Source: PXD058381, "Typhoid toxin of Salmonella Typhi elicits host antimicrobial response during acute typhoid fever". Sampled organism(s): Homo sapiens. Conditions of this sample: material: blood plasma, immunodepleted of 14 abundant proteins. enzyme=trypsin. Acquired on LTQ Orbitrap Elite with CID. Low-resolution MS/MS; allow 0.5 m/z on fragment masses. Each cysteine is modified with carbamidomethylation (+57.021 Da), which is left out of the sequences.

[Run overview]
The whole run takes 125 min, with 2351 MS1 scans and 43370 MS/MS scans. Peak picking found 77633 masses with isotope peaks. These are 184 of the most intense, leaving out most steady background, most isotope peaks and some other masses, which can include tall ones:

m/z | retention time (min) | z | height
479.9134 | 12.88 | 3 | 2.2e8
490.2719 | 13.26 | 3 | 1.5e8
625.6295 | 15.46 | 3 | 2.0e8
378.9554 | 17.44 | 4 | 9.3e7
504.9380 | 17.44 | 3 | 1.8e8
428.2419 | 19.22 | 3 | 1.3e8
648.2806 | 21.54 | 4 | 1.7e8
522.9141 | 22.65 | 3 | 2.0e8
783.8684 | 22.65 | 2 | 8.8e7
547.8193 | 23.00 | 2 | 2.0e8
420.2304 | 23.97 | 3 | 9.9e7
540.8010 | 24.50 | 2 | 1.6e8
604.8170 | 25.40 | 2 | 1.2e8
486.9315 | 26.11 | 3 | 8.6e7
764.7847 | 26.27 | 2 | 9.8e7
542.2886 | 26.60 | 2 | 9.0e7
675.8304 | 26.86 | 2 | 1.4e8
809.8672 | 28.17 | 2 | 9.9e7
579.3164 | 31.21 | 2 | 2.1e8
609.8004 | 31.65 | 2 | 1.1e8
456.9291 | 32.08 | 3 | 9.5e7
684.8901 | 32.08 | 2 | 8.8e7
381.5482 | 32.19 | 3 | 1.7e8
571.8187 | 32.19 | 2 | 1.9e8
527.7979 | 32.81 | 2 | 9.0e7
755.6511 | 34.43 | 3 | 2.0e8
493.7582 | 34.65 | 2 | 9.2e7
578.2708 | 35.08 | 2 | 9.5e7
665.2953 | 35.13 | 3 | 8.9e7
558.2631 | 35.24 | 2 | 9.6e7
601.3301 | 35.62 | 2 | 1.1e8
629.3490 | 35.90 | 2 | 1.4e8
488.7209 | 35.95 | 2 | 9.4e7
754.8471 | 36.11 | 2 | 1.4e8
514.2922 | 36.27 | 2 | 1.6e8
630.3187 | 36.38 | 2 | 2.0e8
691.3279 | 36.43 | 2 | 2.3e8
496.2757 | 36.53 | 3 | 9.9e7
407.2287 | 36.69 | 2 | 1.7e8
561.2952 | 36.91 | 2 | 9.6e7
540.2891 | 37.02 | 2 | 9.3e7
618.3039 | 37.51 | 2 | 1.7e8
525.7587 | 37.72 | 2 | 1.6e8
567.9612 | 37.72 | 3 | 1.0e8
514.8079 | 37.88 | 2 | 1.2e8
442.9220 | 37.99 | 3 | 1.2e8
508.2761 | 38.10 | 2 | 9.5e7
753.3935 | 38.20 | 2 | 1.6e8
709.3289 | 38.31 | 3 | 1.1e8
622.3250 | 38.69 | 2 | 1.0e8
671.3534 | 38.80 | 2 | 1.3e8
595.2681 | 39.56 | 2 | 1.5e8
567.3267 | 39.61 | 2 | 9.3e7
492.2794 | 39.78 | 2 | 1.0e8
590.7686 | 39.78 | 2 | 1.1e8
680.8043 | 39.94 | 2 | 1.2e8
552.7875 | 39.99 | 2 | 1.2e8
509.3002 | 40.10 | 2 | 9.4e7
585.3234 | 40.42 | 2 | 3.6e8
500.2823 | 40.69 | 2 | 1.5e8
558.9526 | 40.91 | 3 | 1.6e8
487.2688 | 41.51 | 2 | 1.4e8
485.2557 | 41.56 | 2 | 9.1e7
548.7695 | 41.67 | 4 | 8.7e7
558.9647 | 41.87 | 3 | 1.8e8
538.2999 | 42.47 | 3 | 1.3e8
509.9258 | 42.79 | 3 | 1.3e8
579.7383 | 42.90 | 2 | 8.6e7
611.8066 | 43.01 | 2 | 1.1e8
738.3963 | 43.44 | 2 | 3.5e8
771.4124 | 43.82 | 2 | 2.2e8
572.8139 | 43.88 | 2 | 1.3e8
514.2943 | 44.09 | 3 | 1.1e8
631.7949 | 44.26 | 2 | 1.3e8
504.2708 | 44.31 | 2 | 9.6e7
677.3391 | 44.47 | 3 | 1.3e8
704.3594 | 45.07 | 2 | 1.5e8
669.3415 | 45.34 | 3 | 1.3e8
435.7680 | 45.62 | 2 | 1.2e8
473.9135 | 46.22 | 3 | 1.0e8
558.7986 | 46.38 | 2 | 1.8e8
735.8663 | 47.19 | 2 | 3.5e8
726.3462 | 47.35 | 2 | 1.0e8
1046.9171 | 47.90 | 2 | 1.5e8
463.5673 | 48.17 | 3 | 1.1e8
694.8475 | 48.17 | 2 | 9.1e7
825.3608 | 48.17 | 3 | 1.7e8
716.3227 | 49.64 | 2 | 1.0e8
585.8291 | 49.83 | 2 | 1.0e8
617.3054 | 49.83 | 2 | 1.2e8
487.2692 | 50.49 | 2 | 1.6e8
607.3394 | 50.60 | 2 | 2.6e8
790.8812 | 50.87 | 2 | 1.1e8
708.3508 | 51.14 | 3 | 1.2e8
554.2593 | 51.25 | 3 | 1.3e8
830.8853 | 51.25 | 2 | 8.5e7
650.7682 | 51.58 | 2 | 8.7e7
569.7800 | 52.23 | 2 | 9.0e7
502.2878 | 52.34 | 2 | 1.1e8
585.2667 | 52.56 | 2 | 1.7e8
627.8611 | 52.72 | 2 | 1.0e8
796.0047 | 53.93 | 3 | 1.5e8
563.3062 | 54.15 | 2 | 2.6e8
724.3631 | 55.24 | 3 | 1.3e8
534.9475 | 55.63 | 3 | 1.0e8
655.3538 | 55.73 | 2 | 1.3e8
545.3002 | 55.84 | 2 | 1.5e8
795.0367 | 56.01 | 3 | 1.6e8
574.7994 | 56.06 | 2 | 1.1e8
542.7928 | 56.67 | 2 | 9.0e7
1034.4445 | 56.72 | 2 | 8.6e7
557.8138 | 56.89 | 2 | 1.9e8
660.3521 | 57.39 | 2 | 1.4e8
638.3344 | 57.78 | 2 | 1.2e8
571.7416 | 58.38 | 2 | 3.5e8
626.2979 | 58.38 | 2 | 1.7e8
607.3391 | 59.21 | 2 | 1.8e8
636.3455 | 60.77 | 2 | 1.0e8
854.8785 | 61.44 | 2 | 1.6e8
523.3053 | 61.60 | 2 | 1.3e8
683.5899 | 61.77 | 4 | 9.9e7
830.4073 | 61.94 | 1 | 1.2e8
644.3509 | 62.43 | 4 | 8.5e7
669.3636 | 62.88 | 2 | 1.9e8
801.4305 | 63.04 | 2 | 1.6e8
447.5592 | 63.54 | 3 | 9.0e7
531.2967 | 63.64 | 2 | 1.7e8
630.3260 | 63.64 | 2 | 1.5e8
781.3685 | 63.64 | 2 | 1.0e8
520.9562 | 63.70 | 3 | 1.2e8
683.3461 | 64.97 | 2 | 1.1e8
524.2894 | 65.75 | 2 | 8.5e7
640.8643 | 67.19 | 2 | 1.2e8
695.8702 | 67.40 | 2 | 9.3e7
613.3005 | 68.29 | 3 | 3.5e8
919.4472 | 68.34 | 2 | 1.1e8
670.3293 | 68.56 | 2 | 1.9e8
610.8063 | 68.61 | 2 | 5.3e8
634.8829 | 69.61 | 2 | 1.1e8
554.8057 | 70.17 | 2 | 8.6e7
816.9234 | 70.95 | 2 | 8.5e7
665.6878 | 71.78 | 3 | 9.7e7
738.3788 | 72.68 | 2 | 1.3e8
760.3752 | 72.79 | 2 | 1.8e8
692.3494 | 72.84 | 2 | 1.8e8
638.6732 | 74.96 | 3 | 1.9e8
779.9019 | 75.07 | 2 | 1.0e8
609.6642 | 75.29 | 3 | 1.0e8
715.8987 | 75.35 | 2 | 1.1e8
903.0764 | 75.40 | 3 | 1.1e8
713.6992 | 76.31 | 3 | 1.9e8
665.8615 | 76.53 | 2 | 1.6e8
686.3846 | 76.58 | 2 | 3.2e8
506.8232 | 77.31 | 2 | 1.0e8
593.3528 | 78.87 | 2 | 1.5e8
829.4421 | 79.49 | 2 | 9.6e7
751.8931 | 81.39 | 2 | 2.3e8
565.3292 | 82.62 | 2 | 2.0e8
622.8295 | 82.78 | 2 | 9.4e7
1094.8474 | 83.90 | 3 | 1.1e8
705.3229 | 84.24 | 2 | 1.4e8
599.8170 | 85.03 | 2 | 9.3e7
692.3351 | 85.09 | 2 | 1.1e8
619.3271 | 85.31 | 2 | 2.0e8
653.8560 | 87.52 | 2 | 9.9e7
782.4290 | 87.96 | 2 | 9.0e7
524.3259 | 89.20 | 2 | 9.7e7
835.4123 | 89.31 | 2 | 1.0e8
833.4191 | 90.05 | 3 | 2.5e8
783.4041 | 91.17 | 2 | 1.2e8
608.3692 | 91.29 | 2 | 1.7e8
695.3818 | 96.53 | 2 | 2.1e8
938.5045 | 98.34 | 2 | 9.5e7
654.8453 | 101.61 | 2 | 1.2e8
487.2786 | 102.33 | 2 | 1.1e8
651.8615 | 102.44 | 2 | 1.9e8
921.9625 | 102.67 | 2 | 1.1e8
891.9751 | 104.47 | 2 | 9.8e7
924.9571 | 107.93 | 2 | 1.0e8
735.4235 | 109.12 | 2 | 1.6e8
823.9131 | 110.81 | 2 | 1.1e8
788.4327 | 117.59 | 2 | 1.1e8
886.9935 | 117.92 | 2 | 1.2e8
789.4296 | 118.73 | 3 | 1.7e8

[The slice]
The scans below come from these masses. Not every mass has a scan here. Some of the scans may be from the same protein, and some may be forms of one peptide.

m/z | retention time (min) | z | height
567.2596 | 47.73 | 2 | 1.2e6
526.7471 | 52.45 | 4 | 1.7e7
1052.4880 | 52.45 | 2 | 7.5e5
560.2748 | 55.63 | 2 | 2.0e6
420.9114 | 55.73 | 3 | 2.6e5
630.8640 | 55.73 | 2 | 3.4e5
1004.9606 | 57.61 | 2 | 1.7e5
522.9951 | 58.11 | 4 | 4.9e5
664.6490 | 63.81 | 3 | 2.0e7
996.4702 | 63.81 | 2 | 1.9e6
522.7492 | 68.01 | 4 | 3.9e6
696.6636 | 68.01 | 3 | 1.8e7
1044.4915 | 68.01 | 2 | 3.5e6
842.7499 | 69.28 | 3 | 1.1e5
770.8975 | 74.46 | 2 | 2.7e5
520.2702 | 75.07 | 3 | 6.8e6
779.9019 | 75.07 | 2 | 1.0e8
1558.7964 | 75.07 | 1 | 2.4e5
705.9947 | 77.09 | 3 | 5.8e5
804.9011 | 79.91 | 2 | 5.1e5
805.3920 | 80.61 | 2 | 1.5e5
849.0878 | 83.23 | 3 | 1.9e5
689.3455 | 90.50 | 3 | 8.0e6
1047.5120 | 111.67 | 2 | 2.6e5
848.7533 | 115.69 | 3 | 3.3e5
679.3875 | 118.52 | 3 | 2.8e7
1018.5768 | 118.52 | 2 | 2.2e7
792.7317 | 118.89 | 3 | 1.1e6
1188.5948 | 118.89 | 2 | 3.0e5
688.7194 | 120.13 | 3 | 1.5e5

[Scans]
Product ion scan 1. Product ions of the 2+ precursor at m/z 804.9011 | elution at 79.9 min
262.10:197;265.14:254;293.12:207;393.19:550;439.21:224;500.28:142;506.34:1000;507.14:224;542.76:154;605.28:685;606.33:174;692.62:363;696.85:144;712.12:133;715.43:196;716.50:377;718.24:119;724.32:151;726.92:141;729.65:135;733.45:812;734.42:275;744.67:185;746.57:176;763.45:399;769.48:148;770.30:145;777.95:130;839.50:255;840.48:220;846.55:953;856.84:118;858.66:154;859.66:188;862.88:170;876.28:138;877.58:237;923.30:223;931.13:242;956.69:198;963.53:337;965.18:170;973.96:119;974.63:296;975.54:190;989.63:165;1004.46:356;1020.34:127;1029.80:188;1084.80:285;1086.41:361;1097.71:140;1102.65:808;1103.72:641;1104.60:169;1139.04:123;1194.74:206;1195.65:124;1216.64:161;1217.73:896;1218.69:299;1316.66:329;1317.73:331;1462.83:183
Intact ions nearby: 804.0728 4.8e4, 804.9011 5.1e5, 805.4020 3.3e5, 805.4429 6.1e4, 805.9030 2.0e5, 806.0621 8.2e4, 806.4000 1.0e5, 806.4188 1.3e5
Candidate: YEVDQQIQVLMDK
Match probability: 0.99
Other contenders: none close
Assignments: 506.34: y4 | 846.55: y7 | 1217.73: y10 | 733.45: y6 | 1102.65: y9 | 605.28: y5 | 1103.72: y9 M+1 | 393.19: y3 | 763.45: b6 | 1004.46: b8 | 1317.73: y11 M+1 | 1316.66: y11 | 1218.69: y10 M+1 | 974.63: y8 | 734.42: y6 M+1 | 265.14: a2 | 507.14: y4 M+1 | 293.12: b2 | 262.10: y2 | 715.43: y6-H2O | 975.54: y8 M+1 | 1462.83: b12 | 606.33: y5 M+1 | 1216.64: b10

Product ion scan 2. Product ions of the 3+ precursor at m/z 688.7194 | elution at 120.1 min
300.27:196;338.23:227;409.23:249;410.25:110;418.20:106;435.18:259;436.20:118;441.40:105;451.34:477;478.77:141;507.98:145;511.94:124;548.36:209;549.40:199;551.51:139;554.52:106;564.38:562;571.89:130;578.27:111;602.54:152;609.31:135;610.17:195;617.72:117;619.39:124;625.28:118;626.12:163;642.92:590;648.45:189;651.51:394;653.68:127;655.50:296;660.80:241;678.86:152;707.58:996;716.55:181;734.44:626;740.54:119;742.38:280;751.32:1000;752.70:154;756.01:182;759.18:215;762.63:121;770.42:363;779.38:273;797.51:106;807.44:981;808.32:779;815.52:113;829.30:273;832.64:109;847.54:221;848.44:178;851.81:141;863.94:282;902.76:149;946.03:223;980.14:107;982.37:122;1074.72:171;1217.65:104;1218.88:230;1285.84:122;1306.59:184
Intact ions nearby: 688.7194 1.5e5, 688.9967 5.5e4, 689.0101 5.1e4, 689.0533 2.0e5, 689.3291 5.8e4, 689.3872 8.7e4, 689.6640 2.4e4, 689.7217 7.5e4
Candidate: [Formyl]-VPLLLSEPINIIDALEMR
Match probability: 0.90
Other contenders: none close
Assignments: 751.32: y13++ | 707.58: y12++ | 807.44: y14++ | 734.44: y6 | 642.92: y11++ | 564.38: b5 | 451.34: b4 | 651.51: b6 | 863.94: y15++ | 435.18: y3 | 338.23: b3 | 847.54: y7 | 759.18: b14++ | 548.36: y4 | 1074.72: y9 | 619.39: y5 | 815.52: b15++ | 418.20: y3-NH3

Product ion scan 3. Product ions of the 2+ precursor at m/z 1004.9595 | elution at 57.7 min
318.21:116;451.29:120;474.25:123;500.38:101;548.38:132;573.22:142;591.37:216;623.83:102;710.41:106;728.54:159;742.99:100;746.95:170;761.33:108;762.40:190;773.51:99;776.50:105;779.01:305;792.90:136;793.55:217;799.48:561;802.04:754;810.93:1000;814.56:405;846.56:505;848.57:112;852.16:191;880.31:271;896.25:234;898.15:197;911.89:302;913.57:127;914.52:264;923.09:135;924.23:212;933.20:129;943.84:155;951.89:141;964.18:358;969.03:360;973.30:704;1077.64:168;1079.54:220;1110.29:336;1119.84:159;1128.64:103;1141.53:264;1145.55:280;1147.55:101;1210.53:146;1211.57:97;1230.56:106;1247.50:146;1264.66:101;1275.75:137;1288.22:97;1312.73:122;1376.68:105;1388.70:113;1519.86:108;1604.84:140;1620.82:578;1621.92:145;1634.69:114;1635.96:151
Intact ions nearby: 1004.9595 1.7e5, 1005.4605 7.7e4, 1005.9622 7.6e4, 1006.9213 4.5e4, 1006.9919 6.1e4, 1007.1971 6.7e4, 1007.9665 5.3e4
Candidate: SVMAPFTM[Oxidation]TIDAHTN[Deamidated]GNGK
Match probability: 0.75
Other contenders: SVMAPFTM[Oxidation]TIDAHTNGN[Deamidated]GK (0.20)
Assignments, taking the likeliest candidate: 810.93: y15++ | 802.04: y15-H2O++ | 1620.82: y15 | 799.48: y8 | 846.56: y16++ or b16++ | 911.89: y17++ | 914.52: y9 | 591.37: y6 | 762.40: y14++ | 1077.64: b10-H2O | 728.54: y7 | 1210.53: b11 | 1621.92: y15 M+1 | 1275.75: y12 | 318.21: y3 or b3 | 1634.69: b15 | 1519.86: b14 | 1376.68: y13 | 1128.64: y11 | 1211.57: b11 M+1

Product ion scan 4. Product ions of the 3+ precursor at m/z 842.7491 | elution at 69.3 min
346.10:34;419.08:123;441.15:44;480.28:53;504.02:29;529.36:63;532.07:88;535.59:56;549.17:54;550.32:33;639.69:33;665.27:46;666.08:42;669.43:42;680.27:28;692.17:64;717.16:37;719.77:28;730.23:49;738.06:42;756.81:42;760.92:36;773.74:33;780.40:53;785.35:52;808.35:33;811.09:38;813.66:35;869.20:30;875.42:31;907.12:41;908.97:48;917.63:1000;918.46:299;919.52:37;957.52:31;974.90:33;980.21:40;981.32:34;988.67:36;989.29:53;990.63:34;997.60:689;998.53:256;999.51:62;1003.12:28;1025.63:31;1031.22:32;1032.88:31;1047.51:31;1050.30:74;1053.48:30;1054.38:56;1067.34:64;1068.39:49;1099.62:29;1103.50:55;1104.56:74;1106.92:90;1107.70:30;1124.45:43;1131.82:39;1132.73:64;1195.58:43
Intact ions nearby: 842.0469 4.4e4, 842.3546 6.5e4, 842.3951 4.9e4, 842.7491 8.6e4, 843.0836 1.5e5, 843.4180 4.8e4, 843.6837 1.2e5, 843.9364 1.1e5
Candidate: GMTRPLSTLISSSQSCQYTLD[Dehydrated]AK
Match probability: 0.30
Other contenders: GMTRPLSTLISSSQSCQYT[Dehydrated]LDAK (0.05)
Assignments, taking the likeliest candidate: 917.63: b17++ | 1106.92: b20++ | 692.17: y6 | 1067.34: y9 | 785.35: y14++ | 1068.39: y9 M+1 | 1195.58: y10 | 980.21: y8 | 957.52: b9

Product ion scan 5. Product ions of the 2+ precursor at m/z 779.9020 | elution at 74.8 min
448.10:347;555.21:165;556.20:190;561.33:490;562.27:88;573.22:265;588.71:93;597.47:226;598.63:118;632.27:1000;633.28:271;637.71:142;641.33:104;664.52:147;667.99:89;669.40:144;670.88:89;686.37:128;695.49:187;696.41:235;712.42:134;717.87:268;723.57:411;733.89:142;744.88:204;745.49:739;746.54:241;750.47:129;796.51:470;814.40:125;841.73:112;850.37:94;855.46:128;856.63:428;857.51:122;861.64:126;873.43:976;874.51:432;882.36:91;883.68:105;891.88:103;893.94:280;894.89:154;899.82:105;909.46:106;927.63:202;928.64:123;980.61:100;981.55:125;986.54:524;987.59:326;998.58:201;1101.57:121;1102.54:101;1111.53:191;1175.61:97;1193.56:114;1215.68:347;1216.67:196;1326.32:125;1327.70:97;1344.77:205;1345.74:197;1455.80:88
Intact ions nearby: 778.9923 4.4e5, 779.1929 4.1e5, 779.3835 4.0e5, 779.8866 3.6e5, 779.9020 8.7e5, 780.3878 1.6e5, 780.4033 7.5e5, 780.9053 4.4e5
Candidate: ITENDIQIALDDAK
Match probability: 0.99
Other contenders: none close
Assignments: 632.27: y6 | 873.43: y8 | 745.49: y7 | 986.54: y9 | 561.33: y5 | 796.51: b7-H2O | 874.51: y8 M+1 | 723.57: y13++ | 448.10: y4 | 1215.68: y11 | 987.59: y9 M+1 | 633.28: y6 M+1 | 573.22: b5 | 746.54: y7 M+1 | 1344.77: y12 | 927.63: b8 | 998.58: b9 | 1345.74: y12 M+1 | 1216.67: y11 M+1 | 1111.53: b10 | 556.20: b5-NH3 | 555.21: b5-H2O | 669.40: b6-NH3 | 855.46: y8-H2O | 686.37: b6 | 814.40: b7 | 981.55: b9-NH3 | 928.64: b8 M+1 | 1101.57: y10 | 909.46: b8-H2O | 1102.54: y10 M+1 | 980.61: b9-H2O | 1327.70: y12-NH3 | 562.27: y5 M+1

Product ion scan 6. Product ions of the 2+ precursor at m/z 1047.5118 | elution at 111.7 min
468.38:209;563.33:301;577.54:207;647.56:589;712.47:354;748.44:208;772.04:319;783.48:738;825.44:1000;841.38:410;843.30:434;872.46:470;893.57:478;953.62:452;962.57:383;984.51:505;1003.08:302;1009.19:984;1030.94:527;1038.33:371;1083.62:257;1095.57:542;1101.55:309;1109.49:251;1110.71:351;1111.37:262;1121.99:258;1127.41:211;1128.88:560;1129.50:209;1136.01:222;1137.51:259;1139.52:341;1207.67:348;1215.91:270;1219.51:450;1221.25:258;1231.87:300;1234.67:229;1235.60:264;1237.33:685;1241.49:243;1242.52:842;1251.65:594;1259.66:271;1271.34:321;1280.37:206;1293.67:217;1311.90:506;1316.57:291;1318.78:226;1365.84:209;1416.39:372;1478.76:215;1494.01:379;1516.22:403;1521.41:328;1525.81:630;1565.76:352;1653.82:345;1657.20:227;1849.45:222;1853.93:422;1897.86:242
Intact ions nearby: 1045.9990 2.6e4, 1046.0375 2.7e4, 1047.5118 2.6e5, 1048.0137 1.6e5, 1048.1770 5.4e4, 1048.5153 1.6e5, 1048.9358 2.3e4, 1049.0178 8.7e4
Candidate: [Formyl]-FDHTNSLNIAGLSLDFSSK
Match probability: 0.35
Other contenders: none close
Assignments: 825.44: b7-H2O | 783.48: y7 | 1251.65: y12 | 1311.90: b12 | 953.62: y9 | 843.30: b7 | 1038.33: p-H2O++ | 712.47: b6-H2O | 1565.76: y15 | 1137.51: y11 | 1234.67: y12-NH3 | 1293.67: b12-H2O | 468.38: y4

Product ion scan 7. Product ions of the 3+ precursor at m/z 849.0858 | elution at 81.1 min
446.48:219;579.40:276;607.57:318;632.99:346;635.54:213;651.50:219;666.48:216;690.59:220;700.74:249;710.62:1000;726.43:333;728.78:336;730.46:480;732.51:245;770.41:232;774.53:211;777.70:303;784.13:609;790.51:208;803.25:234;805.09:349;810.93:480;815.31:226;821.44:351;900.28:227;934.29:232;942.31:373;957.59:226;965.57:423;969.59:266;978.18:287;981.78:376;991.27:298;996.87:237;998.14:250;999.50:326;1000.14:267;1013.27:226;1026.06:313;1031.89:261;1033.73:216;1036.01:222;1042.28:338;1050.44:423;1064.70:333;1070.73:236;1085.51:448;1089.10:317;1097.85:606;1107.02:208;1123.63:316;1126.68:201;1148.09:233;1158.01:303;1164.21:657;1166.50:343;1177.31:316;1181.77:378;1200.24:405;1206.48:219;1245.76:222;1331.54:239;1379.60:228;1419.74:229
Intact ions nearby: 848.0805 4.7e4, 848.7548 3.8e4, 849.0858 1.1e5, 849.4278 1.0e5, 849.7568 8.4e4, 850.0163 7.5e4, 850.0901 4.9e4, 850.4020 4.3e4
Candidate: GMTRPLSTLISSSQSCQYTLDAK with an M+1 precursor
Match probability: 0.85
Other contenders: none close
Assignments: 710.62: y6 | 1164.21: b21++ | 730.46: b14++ | 1085.51: y9 | 1050.44: y19++ or b19++ | 999.50: b18++ | 607.57: y10++ | 579.40: b11++ | 1331.54: b13 | 1070.73: b10 | 957.59: b9 | 446.48: y4 or b4 | 666.48: b13++ | 1107.02: b20++

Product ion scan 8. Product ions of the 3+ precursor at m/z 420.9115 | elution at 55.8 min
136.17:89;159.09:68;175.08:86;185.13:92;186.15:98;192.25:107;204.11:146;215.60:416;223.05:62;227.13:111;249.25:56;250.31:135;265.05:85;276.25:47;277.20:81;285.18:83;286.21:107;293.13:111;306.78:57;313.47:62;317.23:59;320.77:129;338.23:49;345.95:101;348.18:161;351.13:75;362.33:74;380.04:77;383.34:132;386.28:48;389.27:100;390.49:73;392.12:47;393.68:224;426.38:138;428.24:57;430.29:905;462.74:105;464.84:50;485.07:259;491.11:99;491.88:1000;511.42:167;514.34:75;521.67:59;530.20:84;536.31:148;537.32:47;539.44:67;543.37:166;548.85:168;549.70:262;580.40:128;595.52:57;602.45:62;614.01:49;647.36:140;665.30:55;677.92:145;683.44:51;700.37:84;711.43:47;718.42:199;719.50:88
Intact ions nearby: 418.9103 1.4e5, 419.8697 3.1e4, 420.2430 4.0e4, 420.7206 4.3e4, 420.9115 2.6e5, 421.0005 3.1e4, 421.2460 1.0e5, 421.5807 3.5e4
Candidate: YELKLAIPEGK
Match probability: 0.99
Other contenders: none close
Assignments: 430.29: y4 | 215.60: y4++ | 485.07: y9++ | 718.42: b6 | 543.37: y5 | 204.11: y2 | 647.36: b5 | 293.13: b2 | 186.15: y2-H2O | 719.50: b6 M+1 | 265.05: a2 | 700.37: b6-H2O | 428.24: y8++ | 464.84: b8++

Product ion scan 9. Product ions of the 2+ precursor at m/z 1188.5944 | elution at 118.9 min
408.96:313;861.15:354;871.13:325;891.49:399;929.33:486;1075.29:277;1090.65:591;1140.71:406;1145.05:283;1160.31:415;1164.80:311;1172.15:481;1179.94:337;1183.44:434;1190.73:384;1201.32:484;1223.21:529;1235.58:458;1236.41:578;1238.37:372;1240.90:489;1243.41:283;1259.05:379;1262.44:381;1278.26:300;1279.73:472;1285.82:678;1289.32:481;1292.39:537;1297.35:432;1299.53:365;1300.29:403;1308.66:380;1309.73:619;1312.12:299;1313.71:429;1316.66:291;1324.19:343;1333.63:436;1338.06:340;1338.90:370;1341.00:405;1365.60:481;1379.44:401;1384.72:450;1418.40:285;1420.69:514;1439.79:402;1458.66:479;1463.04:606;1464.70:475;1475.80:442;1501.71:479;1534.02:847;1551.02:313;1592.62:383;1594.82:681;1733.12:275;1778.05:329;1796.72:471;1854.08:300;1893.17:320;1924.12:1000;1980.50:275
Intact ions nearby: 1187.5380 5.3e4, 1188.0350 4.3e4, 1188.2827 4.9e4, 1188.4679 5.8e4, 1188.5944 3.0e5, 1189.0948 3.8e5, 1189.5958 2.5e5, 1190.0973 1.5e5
Candidate: no peptide assigned

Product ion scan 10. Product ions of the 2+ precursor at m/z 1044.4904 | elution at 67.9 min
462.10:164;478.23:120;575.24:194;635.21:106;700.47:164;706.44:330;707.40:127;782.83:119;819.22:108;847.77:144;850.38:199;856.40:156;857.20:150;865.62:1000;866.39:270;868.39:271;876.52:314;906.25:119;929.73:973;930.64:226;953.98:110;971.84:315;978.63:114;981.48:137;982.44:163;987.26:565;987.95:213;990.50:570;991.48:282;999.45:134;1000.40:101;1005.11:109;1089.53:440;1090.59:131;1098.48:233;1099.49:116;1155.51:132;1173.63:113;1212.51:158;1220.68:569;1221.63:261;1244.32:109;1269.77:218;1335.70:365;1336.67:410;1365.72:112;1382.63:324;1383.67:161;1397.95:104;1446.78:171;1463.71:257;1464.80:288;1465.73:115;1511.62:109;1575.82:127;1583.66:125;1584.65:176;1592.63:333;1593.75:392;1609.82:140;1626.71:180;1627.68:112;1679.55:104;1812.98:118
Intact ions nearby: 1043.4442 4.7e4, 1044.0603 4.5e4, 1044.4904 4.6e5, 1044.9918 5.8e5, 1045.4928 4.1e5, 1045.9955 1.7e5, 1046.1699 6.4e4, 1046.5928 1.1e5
Candidate: DDKHEQDMVNGIMLSVEK
Match probability: 0.99
Other contenders: none close
Assignments: 865.62: y15++ | 929.73: y16++ | 990.50: y9 | 1220.68: y11 | 987.26: y17++ | 1089.53: y10 | 1593.75: y14 M+1 | 1335.70: y12 | 1592.63: y14 | 706.44: y6 | 1382.63: b12 | 876.52: y8 | 1464.80: y13 M+1 | 991.48: y9 M+1 | 868.39: b7 | 1221.63: y11 M+1 | 1463.71: y13 | 1098.48: b9 | 850.38: b7-H2O | 575.24: y5 | 1626.71: b14 | 982.44: b8-NH3 | 1383.67: b12 M+1 | 1212.51: b10 | 1609.82: b14-NH3 | 981.48: b8-H2O | 999.45: b8 | 1090.59: y10 M+1 | 707.40: y6 M+1 | 478.23: b4-H2O | 1812.98: b16 | 1099.49: b9 M+1 | 1627.68: b14 M+1 | 1000.40: b8 M+1

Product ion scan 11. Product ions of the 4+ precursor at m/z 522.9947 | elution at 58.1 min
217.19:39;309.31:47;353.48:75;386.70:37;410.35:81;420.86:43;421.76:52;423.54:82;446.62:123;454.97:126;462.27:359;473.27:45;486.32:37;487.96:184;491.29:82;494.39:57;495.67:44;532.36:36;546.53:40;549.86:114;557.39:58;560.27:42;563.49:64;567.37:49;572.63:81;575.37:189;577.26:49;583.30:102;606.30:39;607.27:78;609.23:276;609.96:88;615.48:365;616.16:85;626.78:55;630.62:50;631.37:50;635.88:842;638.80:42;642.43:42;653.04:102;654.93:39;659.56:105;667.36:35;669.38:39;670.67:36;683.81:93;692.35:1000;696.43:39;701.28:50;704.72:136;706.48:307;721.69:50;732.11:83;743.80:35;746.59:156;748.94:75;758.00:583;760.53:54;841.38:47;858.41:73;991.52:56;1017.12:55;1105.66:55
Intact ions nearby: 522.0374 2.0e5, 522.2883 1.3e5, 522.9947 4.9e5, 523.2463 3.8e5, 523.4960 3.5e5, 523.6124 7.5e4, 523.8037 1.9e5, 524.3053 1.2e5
Candidate: DDKHEQDMVN[Deamidated]GIMLSVEK
Match probability: 0.75
Other contenders: none close
Assignments: 692.35: b12++ | 635.88: b11++ | 758.00: b13++ | 462.27: y4 | 706.48: y6 | 575.37: y5 | 549.86: b9++ | 410.35: y7++ | 572.63: b15+++ | 557.39: y5-H2O | 991.52: y9

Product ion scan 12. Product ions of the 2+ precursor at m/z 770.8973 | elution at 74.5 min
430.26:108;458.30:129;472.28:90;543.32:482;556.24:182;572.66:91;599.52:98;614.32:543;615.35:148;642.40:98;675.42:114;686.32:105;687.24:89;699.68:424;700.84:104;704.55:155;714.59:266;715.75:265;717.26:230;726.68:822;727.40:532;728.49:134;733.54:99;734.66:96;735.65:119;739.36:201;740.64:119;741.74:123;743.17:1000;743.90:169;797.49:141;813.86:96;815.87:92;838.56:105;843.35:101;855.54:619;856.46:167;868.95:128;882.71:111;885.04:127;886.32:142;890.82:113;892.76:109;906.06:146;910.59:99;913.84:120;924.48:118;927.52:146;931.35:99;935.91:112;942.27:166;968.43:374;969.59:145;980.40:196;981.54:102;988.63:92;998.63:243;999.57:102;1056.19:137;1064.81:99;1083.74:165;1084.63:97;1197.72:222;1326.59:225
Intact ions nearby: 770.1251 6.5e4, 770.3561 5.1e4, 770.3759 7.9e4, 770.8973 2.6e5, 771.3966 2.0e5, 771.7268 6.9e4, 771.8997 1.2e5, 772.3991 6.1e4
Candidate: ITENDIQIALDD[Dehydrated]AK
Match probability: 0.45
Other contenders: ITENDIQIALD[Dehydrated]DAK (0.40)
Assignments, taking the likeliest candidate: 855.54: y8 | 614.32: y6 | 727.40: y7 | 543.32: y5 | 968.43: y9 | 714.59: y13++ | 998.63: b9 | 1326.59: y12 | 1197.72: y11 | 556.24: b5-NH3 | 856.46: y8 M+1 | 1083.74: y10 | 615.35: y6 M+1 | 927.52: b8 | 969.59: y9 M+1 | 797.49: b7-NH3 | 728.49: y7 M+1 | 458.30: b4 | 430.26: y4 | 686.32: b6 | 999.57: b9 M+1 | 910.59: b8-NH3 | 599.52: y11++ | 1084.63: y10 M+1

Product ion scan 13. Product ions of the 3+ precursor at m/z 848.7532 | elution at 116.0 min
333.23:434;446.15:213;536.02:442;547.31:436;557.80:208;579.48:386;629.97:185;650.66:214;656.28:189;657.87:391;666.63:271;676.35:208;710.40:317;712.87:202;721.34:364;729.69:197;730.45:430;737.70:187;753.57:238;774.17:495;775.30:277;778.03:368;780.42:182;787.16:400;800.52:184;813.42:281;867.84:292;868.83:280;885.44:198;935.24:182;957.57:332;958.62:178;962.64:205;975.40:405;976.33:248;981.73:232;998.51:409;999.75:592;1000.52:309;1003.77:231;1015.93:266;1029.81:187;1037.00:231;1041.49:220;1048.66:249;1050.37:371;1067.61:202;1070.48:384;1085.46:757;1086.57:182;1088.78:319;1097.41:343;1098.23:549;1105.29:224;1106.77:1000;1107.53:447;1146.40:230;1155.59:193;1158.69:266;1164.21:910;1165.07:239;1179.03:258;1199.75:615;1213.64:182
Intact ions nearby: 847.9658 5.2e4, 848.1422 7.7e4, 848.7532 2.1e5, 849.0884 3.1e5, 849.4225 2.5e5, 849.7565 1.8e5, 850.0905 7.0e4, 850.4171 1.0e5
Candidate: GMTRPLSTLISSSQSCQYTLDAK
Match probability: 0.99
Other contenders: none close
Assignments: 1106.77: b20++ | 1164.21: b21++ | 1085.46: y9 | 1199.75: b22++ | 999.75: b18++ | 774.17: b15++ | 536.02: b10++ | 547.31: y5 | 333.23: y3 | 730.45: b14++ | 998.51: y8 | 579.48: b11++ | 1070.48: b10 | 1050.37: y19++ or b19++ | 957.57: b9 | 710.40: y6 | 666.63: b13++ | 1179.03: y21++ | 446.15: b4 or y4 | 656.28: b6 | 1086.57: y9 M+1 | 1213.64: y10 | 958.62: b9 M+1

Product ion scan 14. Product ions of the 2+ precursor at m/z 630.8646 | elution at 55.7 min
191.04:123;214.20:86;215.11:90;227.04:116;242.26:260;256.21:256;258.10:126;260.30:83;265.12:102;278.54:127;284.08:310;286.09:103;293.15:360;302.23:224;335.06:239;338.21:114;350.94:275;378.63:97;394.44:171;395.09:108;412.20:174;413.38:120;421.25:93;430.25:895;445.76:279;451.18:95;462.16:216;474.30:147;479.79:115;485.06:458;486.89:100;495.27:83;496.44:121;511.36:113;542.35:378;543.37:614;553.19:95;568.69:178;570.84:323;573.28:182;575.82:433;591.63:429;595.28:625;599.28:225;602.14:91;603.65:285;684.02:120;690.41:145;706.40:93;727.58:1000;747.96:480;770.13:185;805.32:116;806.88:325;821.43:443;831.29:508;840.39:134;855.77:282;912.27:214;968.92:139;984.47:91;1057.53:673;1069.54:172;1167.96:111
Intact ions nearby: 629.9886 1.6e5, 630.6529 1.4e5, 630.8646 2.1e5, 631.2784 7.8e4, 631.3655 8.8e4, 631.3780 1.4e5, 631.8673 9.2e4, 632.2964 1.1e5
Same neutral mass as scan 8, in a different charge state and at about the same time. Recurring here: that scan's b2, y4, y5 and y9++.
Candidate: YELKLAIPEGK
Match probability: 0.99
Other contenders: none close
Assignments: 727.58: y7 | 430.25: y4 | 1057.53: b9 | 543.37: y5 | 831.29: b7 | 485.06: y9++ | 293.15: b2 | 855.77: y8 | 412.20: y4-H2O | 265.12: a2

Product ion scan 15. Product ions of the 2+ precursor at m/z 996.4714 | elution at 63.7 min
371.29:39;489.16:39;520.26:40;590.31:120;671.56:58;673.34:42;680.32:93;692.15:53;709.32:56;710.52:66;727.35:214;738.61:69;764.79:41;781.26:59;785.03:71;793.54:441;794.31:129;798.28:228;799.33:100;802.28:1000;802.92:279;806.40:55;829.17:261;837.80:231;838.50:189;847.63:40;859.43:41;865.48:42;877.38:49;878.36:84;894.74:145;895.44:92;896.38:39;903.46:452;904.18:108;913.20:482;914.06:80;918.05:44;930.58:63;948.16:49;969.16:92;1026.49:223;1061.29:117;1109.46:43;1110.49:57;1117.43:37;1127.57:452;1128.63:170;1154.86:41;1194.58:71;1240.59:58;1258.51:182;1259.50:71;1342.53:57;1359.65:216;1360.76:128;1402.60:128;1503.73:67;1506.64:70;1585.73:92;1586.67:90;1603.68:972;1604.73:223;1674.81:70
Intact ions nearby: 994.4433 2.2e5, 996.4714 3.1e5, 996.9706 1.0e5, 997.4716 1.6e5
Candidate: SVMAPFTMTIDAHTNGNGK
Match probability: 0.99
Other contenders: none close
Assignments: 802.28: y15++ | 1603.68: y15 | 913.20: y9 | 903.46: y17++ | 1127.57: y11 | 793.54: y15-H2O++ | 837.80: y16++ or b16++ | 798.28: y8 | 1026.49: y10 | 1604.73: y15 M+1 | 1359.65: y13 | 727.35: y7 | 1258.51: y12 | 1128.63: y11 M+1 | 1360.76: y13 M+1 | 1402.60: b13 | 590.31: y6 | 799.33: y8 M+1 | 680.32: y13++ | 1585.73: y15-H2O | 914.06: y9 M+1 | 1194.58: b11 | 1259.50: y12 M+1 | 1506.64: y14 | 1503.73: b14 | 781.26: y8-NH3 | 1240.59: y12-H2O | 1342.53: y13-NH3 | 1110.49: y11-NH3 | 709.32: y7-H2O | 1109.46: y11-H2O | 865.48: b8 | 489.16: y5 | 371.29: b4-H2O

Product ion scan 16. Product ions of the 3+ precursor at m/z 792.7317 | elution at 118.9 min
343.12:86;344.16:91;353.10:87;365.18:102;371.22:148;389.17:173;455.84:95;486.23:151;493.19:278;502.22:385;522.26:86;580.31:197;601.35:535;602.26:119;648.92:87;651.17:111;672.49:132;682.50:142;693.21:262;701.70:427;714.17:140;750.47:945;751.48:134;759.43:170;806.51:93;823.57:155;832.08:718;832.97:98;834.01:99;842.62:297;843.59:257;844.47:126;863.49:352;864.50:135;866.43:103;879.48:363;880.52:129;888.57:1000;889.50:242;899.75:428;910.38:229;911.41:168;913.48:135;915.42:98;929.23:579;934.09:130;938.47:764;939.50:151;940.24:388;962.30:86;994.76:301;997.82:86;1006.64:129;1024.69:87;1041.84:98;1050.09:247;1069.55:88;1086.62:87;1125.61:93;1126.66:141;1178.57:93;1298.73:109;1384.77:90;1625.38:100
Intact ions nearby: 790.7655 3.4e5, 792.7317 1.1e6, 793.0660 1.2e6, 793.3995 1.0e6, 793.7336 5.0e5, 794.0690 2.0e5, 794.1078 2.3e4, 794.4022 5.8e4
Candidate: [Formyl]-CSLLVLENELNAELGLSGASMK
Match probability: 0.85
Other contenders: none close
Assignments: 888.57: y17++ | 750.47: y8 | 938.47: y18++ | 832.08: y16++ | 929.23: y18-H2O++ | 601.35: b5 | 502.22: b4 | 879.48: y17-H2O++ | 863.49: y9 | 994.76: y19++ | 842.62: b15++ | 493.19: y5 | 693.21: b12++ or y7 | 1050.09: b20++ | 580.31: y6 | 389.17: b3 | 371.22: b3-H2O | 864.50: y9 M+1 | 751.48: y8 M+1 | 1006.64: b19++ | 602.26: b5 M+1 | 365.18: y3 | 1384.77: b12 | 1069.55: b9-NH3 | 1086.62: b9

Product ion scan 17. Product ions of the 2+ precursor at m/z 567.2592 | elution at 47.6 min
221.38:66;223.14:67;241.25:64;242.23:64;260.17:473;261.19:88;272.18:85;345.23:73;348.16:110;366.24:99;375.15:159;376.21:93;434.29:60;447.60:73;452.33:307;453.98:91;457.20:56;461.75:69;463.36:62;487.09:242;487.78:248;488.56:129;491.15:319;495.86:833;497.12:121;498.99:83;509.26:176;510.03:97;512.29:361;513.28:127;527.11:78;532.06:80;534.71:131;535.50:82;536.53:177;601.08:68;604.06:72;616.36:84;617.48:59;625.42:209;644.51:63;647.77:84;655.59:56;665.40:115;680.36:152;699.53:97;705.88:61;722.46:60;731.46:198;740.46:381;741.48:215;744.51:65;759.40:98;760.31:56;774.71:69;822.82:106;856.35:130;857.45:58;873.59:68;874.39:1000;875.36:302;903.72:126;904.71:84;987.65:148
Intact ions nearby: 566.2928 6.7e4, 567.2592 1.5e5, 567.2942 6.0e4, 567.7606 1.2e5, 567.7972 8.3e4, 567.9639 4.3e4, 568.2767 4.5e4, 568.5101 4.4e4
Candidate: [Formyl]-DSYDLHDLK
Match probability: 0.90
Other contenders: none close
Assignments: 874.39: b7 | 495.86: y8++ | 260.17: y2 | 740.46: y6 | 512.29: y4 | 491.15: b4-H2O | 452.33: y7++ | 875.36: b7 M+1 | 741.48: y6 M+1 | 625.42: y5 | 509.26: b4 | 375.15: y3 | 856.35: b7-H2O | 513.28: y4 M+1 | 366.24: a3 | 759.40: b6 | 242.23: y2-H2O | 722.46: y6-H2O | 857.45: b7-H2O M+1 | 760.31: b6 M+1

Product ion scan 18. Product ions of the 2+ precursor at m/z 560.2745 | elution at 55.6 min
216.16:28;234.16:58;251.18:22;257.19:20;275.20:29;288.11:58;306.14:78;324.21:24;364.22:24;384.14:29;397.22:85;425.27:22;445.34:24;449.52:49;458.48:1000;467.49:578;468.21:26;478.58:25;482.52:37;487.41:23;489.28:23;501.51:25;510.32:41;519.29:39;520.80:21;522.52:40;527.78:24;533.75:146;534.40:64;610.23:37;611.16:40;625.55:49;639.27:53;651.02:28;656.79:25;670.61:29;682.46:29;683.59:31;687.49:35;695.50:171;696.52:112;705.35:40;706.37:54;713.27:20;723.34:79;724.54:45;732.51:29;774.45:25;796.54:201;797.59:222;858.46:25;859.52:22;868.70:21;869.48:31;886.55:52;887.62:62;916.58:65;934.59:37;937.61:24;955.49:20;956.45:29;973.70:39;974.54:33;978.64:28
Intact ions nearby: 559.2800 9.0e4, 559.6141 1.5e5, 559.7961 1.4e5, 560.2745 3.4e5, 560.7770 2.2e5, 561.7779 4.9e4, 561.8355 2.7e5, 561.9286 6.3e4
Candidate: GEHTGQLYSK
Match probability: 0.99
Other contenders: none close
Assignments: 458.48: y8-H2O++ | 467.49: y8++ | 796.54: y7 | 695.50: y6 | 397.22: y3 | 723.34: b7 | 306.14: b3-H2O | 234.16: y2 | 706.37: b7-NH3 | 886.55: b8 | 510.32: y4 | 705.35: b7-H2O | 610.23: b6 | 869.48: b8-NH3 | 956.45: b9-NH3 | 216.16: y2-H2O | 858.46: a8 | 324.21: b3 | 425.27: b4 | 955.49: b9-H2O

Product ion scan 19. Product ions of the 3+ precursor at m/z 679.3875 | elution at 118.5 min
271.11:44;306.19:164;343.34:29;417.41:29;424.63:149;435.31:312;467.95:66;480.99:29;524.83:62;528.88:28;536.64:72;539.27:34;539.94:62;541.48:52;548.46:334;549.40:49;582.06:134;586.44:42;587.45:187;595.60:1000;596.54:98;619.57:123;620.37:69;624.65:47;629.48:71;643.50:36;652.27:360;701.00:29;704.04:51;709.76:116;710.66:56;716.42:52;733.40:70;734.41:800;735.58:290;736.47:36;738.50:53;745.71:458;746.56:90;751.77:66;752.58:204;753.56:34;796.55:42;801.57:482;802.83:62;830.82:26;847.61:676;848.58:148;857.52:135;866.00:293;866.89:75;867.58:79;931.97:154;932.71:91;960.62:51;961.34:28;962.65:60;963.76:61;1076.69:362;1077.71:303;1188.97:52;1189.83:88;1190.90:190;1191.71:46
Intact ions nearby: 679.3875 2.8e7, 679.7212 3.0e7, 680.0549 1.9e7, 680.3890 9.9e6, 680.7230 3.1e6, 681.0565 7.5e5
Against scan 2, the neutral mass is about 28.00 Da lighter. Recurring here: scan 2's y3, y4, y5, y6 and y7. Shifted by that mass, divided by the ion's charge: scan 2's b5 to 536.64, b15++ to 801.57.
Candidate: VPLLLSEPINIIDALEMR
Match probability: 0.99
Other contenders: none close
Assignments: 595.60: b11++ | 734.41: y6 | 847.61: y7 | 801.57: b15++ | 1076.69: b10 | 652.27: b12++ | 548.46: y4 | 435.31: y3 | 1077.71: b10 M+1 | 866.00: b16++ | 735.58: y6 M+1 | 752.58: b7 | 306.19: y2 | 931.97: b17++ | 424.63: y7++ | 848.58: y7 M+1 | 619.57: y5 | 709.76: b13++ | 1189.83: b11 | 536.64: b5 | 962.65: b9 | 716.42: y6-H2O | 960.62: y8 | 549.40: y4 M+1 | 753.56: b7 M+1 | 480.99: y8++

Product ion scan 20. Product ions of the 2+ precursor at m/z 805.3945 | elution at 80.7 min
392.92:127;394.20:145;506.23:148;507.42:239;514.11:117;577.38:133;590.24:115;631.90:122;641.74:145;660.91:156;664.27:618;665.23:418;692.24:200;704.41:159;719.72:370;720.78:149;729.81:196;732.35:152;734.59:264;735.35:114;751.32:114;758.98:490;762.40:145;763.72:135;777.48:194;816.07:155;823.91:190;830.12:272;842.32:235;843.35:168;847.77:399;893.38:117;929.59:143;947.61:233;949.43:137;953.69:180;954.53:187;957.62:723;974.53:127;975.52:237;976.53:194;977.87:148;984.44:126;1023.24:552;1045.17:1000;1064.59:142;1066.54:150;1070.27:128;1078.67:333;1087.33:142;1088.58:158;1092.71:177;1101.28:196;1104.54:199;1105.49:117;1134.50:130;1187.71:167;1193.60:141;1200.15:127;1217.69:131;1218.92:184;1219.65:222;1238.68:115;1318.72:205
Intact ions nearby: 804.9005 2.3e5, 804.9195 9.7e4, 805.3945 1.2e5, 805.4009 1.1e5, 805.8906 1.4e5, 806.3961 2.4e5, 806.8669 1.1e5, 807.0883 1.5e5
Candidate: YEVDQQIQ[Deamidated]VLMDK
Match probability: 0.70
Other contenders: none close
Assignments: 847.77: y7 | 734.59: y6 | 507.42: b4 | 975.52: y8 | 1104.54: b9 | 1218.92: y10 | 1217.69: b10 | 1105.49: b9 M+1

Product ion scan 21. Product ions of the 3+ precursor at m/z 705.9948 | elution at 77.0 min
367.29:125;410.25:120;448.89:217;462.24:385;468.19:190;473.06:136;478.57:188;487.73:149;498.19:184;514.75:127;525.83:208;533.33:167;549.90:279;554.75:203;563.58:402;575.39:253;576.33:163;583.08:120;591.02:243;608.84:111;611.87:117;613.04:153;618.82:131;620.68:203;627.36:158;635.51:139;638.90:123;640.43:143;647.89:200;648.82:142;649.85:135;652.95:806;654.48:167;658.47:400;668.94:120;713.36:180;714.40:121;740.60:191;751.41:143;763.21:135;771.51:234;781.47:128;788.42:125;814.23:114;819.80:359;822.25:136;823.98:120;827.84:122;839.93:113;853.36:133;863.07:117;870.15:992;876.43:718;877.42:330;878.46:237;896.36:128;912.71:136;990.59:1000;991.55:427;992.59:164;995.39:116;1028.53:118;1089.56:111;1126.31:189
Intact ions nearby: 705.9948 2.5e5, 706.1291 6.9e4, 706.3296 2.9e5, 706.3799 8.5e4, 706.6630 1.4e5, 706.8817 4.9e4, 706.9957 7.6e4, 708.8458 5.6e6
Relative to scan 10, this peptide measures about 28.00 Da heavier. Recurring here: that scan's y5, y8, y9 and y10. Moved by the same mass: that scan's b7 to 896.36, b9 to 1126.31.
Candidate: [Formyl]-DDKHEQDMVNGIMLSVEK
Match probability: 0.60
Other contenders: DDK[Formyl]HEQDMVNGIMLSVEK (0.20)
Assignments, taking the likeliest candidate: 990.59: y9 | 876.43: y8 | 991.55: y9 M+1 | 563.58: b9++ | 658.47: y17+++ | 462.24: y4 | 877.42: y8 M+1 | 575.39: y5 | 771.51: b13++ | 448.89: b7++ | 620.68: b10++ | 1126.31: b9 | 896.36: b7 | 781.47: b6 | 827.84: b14++ | 1089.56: y10

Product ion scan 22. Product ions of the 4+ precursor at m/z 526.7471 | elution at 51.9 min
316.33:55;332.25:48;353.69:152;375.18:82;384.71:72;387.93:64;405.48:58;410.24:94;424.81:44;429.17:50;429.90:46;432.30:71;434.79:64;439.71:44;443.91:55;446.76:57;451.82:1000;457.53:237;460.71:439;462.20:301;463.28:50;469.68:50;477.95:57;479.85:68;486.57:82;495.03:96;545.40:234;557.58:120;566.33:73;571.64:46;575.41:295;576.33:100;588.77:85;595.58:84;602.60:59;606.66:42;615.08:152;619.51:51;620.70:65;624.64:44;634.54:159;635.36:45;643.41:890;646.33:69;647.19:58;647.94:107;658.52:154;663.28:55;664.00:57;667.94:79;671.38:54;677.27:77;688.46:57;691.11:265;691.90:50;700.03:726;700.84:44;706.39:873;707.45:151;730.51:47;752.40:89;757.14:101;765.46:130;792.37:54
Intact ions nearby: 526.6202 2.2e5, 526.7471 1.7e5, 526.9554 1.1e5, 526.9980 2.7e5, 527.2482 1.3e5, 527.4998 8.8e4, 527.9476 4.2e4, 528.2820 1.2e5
Candidate: DDKHEQDM[Oxidation]VNGIMLSVEK
Match probability: 0.99
Other contenders: none close
Assignments: 643.41: b11++ | 706.39: y6 | 700.03: b12++ | 462.20: y4 | 575.41: y5 | 545.40: y10++ | 615.08: b10++ | 353.69: y6++ | 707.45: y6 M+1 | 765.46: b13++ | 576.33: y5 M+1 | 410.24: y7++ or b10+++ | 375.18: y3 | 463.28: y4 M+1

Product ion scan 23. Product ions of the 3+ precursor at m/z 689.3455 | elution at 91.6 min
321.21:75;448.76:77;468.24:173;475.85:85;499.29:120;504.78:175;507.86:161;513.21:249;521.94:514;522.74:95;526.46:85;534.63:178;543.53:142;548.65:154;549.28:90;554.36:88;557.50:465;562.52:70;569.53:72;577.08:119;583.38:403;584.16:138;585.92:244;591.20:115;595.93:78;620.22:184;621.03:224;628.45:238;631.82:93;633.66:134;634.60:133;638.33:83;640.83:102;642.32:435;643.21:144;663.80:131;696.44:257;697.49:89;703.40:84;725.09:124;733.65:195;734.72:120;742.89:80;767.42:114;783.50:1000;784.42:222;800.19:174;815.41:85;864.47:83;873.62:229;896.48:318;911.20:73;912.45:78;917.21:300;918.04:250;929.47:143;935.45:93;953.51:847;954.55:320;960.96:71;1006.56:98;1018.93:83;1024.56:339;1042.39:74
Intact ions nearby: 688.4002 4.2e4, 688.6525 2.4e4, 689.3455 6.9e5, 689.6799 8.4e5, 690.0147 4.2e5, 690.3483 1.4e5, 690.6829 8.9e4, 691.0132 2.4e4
Candidate: FDHTNSLNIAGLSLDFSSK
Match probability: 0.99
Other contenders: none close
Assignments: 783.50: y7 or y15++ | 953.51: y9 | 521.94: b9++ | 557.50: b10++ | 642.32: b12++ | 583.38: y5 | 1024.56: y10 | 954.55: y9 M+1 | 896.48: y8 | 917.21: b17++ | 696.44: y6 | 585.92: b11++ | 873.62: b16++ | 800.19: b15++ | 468.24: y4 | 929.47: b8 | 697.49: y6 M+1 | 815.41: b7 | 864.47: b16-H2O++ | 912.45: b8-NH3 | 448.76: y8++ | 321.21: y3 | 1042.39: b9 | 569.53: y11++ | 960.96: b18++

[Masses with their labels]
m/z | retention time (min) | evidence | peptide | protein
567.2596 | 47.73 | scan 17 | [Formyl]-DSYDLHDLK | APOB
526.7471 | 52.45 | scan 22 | DDKHEQDM[Oxidation]VNGIMLSVEK | APOB
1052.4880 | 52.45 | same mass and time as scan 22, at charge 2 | DDKHEQDM[Oxidation]VNGIMLSVEK | APOB
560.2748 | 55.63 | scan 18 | GEHTGQLYSK | APOB
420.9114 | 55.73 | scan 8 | YELKLAIPEGK | APOB
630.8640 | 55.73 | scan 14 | YELKLAIPEGK | APOB
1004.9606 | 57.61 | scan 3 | SVMAPFTM[Oxidation]TIDAHTN[Deamidated]GNGK (site uncertain) | APOB
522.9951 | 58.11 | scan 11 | DDKHEQDMVN[Deamidated]GIMLSVEK (uncertain) | APOB, if the peptide is right
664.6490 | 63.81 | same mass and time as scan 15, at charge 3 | SVMAPFTMTIDAHTNGNGK | APOB
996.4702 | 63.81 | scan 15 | SVMAPFTMTIDAHTNGNGK | APOB
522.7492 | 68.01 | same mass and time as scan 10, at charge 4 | DDKHEQDMVNGIMLSVEK | APOB
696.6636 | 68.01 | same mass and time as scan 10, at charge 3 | DDKHEQDMVNGIMLSVEK | APOB
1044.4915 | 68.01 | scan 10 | DDKHEQDMVNGIMLSVEK | APOB
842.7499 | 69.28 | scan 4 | GMTRPLSTLISSSQSCQYTLD[Dehydrated]AK (only a guess) | APOB, if the peptide is right
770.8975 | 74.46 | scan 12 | ITENDIQIALDD[Dehydrated]AK (site uncertain) | APOB
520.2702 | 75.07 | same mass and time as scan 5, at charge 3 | ITENDIQIALDDAK | APOB
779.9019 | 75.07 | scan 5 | ITENDIQIALDDAK | APOB
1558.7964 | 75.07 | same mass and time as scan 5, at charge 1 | ITENDIQIALDDAK | APOB
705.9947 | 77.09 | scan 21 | [Formyl]-DDKHEQDMVNGIMLSVEK (uncertain) | APOB, if the peptide is right
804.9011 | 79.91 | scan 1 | YEVDQQIQVLMDK | APOB
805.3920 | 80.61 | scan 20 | YEVDQQIQ[Deamidated]VLMDK (uncertain) | APOB, if the peptide is right
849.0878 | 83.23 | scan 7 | GMTRPLSTLISSSQSCQYTLDAK with an M+1 precursor | APOB
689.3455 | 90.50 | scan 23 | FDHTNSLNIAGLSLDFSSK | APOB
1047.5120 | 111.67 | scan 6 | [Formyl]-FDHTNSLNIAGLSLDFSSK (only a guess) | APOB, if the peptide is right
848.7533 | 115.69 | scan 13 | GMTRPLSTLISSSQSCQYTLDAK | APOB
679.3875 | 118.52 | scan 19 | VPLLLSEPINIIDALEMR | APOB
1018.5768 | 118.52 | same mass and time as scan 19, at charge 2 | VPLLLSEPINIIDALEMR | APOB
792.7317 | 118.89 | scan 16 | [Formyl]-CSLLVLENELNAELGLSGASMK | APOB
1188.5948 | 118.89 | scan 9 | unknown | -
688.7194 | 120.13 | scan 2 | [Formyl]-VPLLLSEPINIIDALEMR | APOB

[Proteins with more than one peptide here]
- Scans 1, 2, 3, 5, 7, 8, 10, 12, 13, 14, 15, 16, 17, 18, 19, 22 and 23: 11 peptides of Apolipoprotein B-100 (APOB, P04114). These scans cover residues 129-139, 230-252, 743-760, 1662-1683, 1751-1769, 1898-1916, 1921-1930, 2026-2043, 2151-2164, 2187-2195 and 2348-2360 of its 4563 residues. Scans 4, 6, 11, 20 and 21 may belong here too.